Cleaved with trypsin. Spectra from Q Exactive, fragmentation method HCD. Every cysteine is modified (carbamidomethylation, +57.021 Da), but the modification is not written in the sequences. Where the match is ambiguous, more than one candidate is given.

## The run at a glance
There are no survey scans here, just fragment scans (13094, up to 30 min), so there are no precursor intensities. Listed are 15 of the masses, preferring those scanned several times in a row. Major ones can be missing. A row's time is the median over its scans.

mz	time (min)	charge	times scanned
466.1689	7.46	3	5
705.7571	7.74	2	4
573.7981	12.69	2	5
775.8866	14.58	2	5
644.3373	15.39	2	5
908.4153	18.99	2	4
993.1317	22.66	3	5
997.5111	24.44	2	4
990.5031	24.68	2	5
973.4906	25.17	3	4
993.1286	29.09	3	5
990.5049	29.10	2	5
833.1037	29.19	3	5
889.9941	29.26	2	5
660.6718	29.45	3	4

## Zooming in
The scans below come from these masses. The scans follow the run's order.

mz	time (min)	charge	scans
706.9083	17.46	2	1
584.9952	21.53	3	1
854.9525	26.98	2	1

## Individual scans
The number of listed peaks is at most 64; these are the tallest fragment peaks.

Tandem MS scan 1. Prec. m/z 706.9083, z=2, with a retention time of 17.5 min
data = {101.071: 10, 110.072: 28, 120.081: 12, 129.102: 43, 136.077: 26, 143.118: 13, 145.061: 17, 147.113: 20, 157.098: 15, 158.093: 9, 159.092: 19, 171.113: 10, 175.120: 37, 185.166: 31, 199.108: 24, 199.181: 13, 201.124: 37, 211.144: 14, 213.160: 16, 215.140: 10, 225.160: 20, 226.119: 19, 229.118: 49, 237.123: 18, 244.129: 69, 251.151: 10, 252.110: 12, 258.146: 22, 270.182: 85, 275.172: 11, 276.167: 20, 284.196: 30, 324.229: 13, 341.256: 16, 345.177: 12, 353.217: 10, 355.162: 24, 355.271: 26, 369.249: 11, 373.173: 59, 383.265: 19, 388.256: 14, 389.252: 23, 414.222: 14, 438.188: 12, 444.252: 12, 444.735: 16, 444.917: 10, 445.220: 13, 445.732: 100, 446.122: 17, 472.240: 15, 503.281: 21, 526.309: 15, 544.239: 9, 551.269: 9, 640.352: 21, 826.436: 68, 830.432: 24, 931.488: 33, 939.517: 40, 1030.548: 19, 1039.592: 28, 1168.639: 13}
Identified fragments: 147.113 [y1 +K] | 275.172 [y2 +Q] | 388.256 [y3 +L] | 503.281 [y4 +D] | 830.432 [y8] | 931.488 [y9 +T] | 1030.548 [y10 +V] | 157.098 [b2 +VG] | 270.182 [b3 +I] | 383.265 [b4 +I] | 258.146 [y2-NH3] | 129.102 [a2] | 355.271 [a4] | 284.196 [internal-GII] | 101.071 [Imm-Q]
Putative peptide: VGIIVTGGNVDLQK
ID confidence: 99%
Probably co-isolated: SGVEVIWNHITR/2 at m/z 705.88, with 145.061 [b2] | 175.120 [y1] | 244.129 [b3] | 276.167 [y2] | 373.173 [b4] | 389.252 [y3] | 472.240 [b5] | 526.309 [y4] | 640.352 [y5] | 826.436 [y6] | 939.517 [y7]

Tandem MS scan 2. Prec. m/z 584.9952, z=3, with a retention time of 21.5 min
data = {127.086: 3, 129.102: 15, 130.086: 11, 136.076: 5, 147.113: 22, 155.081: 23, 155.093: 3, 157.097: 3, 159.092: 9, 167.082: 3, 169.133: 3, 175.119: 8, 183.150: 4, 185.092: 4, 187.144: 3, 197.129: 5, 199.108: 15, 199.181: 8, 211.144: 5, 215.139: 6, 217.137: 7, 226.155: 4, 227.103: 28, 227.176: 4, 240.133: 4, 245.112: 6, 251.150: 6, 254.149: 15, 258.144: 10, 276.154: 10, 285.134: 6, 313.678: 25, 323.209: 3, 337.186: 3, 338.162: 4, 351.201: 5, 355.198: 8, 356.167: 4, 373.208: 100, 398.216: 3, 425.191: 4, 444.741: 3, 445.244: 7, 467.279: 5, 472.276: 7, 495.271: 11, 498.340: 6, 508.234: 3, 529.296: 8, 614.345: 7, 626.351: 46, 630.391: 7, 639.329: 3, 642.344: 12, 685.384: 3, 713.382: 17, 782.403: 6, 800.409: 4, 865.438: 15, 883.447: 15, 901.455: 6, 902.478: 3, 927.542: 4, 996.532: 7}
Identified fragments: 147.113 [y1 +K] | 276.154 [y2 +E] | 373.208 [y3 +P] | 472.276 [y4 +V] | 529.296 [y5 +G] | 626.351 [y6 +P] | 313.678 [y6^2+] | 495.271 [b4] | 642.344 [b5 +F] | 713.382 [b6 +A] | 800.409 [b7 +S] | 901.455 [b8 +T] | 129.102 [y1-H2O] | 130.086 [y1-NH3] | 258.144 [y2-H2O] | 355.198 [y3-H2O] | 782.403 [b7-H2O] | 883.447 [b8-H2O] | 996.532 [b9-H2O] | 217.137 [a2] | 467.279 [a4] | 614.345 [a5] | 685.384 [a6] | 127.086 [internal-PG-CO] | 155.081 [internal-PG] | 157.097 [internal-GV] | 169.133 [internal-VP-CO] | 183.150 [internal-LP-CO] | 187.144 [internal-TL-CO] | 197.129 [internal-VP] | 199.108 [internal-PE-CO] | 199.181 [internal-LI-CO] | 211.144 [internal-LP] | 215.139 [internal-TL] | 227.103 [internal-PE] | 227.176 [internal-LI] | 251.150 [internal-IH] | 254.149 [internal-PGV] | 285.134 [internal-HF] | 351.201 [internal-PGVP] | 398.216 [internal-IHF]
Putative peptide: MLIHFASTLLPGVPEK
ID confidence: 99%

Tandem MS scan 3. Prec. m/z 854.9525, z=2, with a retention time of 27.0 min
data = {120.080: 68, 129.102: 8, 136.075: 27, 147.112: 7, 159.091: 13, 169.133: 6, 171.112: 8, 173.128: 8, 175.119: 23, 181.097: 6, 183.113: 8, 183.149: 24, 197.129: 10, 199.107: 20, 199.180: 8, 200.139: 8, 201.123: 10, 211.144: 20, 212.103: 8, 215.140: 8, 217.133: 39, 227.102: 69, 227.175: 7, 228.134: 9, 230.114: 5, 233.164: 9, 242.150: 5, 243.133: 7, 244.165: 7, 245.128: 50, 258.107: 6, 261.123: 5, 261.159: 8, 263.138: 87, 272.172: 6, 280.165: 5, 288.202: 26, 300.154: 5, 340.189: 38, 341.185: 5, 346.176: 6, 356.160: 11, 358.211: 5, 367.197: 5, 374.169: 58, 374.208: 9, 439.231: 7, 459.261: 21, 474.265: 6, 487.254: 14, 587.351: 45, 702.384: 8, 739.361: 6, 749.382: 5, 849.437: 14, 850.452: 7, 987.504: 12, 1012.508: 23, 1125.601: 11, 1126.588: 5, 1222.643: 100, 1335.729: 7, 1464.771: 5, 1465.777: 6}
Identified fragments: 175.119 [y1 +R] | 288.202 [y2 +L] | 474.265 [y4 +GE] | 587.351 [y5 +L] | 849.437 [y7 +FD] | 1012.508 [y8 +Y] | 1125.601 [y9 +L] | 1222.643 [y10 +P] | 1335.729 [y11 +L] | 1464.771 [y12 +Q[Deamidated]] | 245.128 [b2 +FP] | 374.169 [b3 +Q[Deamidated]] | 487.254 [b4 +L] | 356.160 [b3-H2O] | 217.133 [a2] | 346.176 [a3] | 459.261 [a4] | 171.112 [internal-LG] | 183.149 [internal-LP-CO] | 199.107 [internal-PQ[Deamidated]-CO] | 211.144 [internal-LP] | 215.140 [internal-Q[Deamidated]L-CO] | 227.102 [internal-PQ[Deamidated]] | 243.133 [internal-Q[Deamidated]L] | 300.154 [internal-LGE] | 374.208 [internal-PLY] | 749.382 [internal-PLYFDL] | 120.080 [Imm-F] | 136.075 [Imm-Y] | 1465.777 [y12 13C]
Putative peptide: FPQ[Deamidated]LPLYFDLGELR
ID confidence: 99%

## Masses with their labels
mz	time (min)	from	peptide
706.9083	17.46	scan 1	VGIIVTGGNVDLQK
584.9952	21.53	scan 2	MLIHFASTLLPGVPEK
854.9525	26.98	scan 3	FPQ[Deamidated]LPLYFDLGELR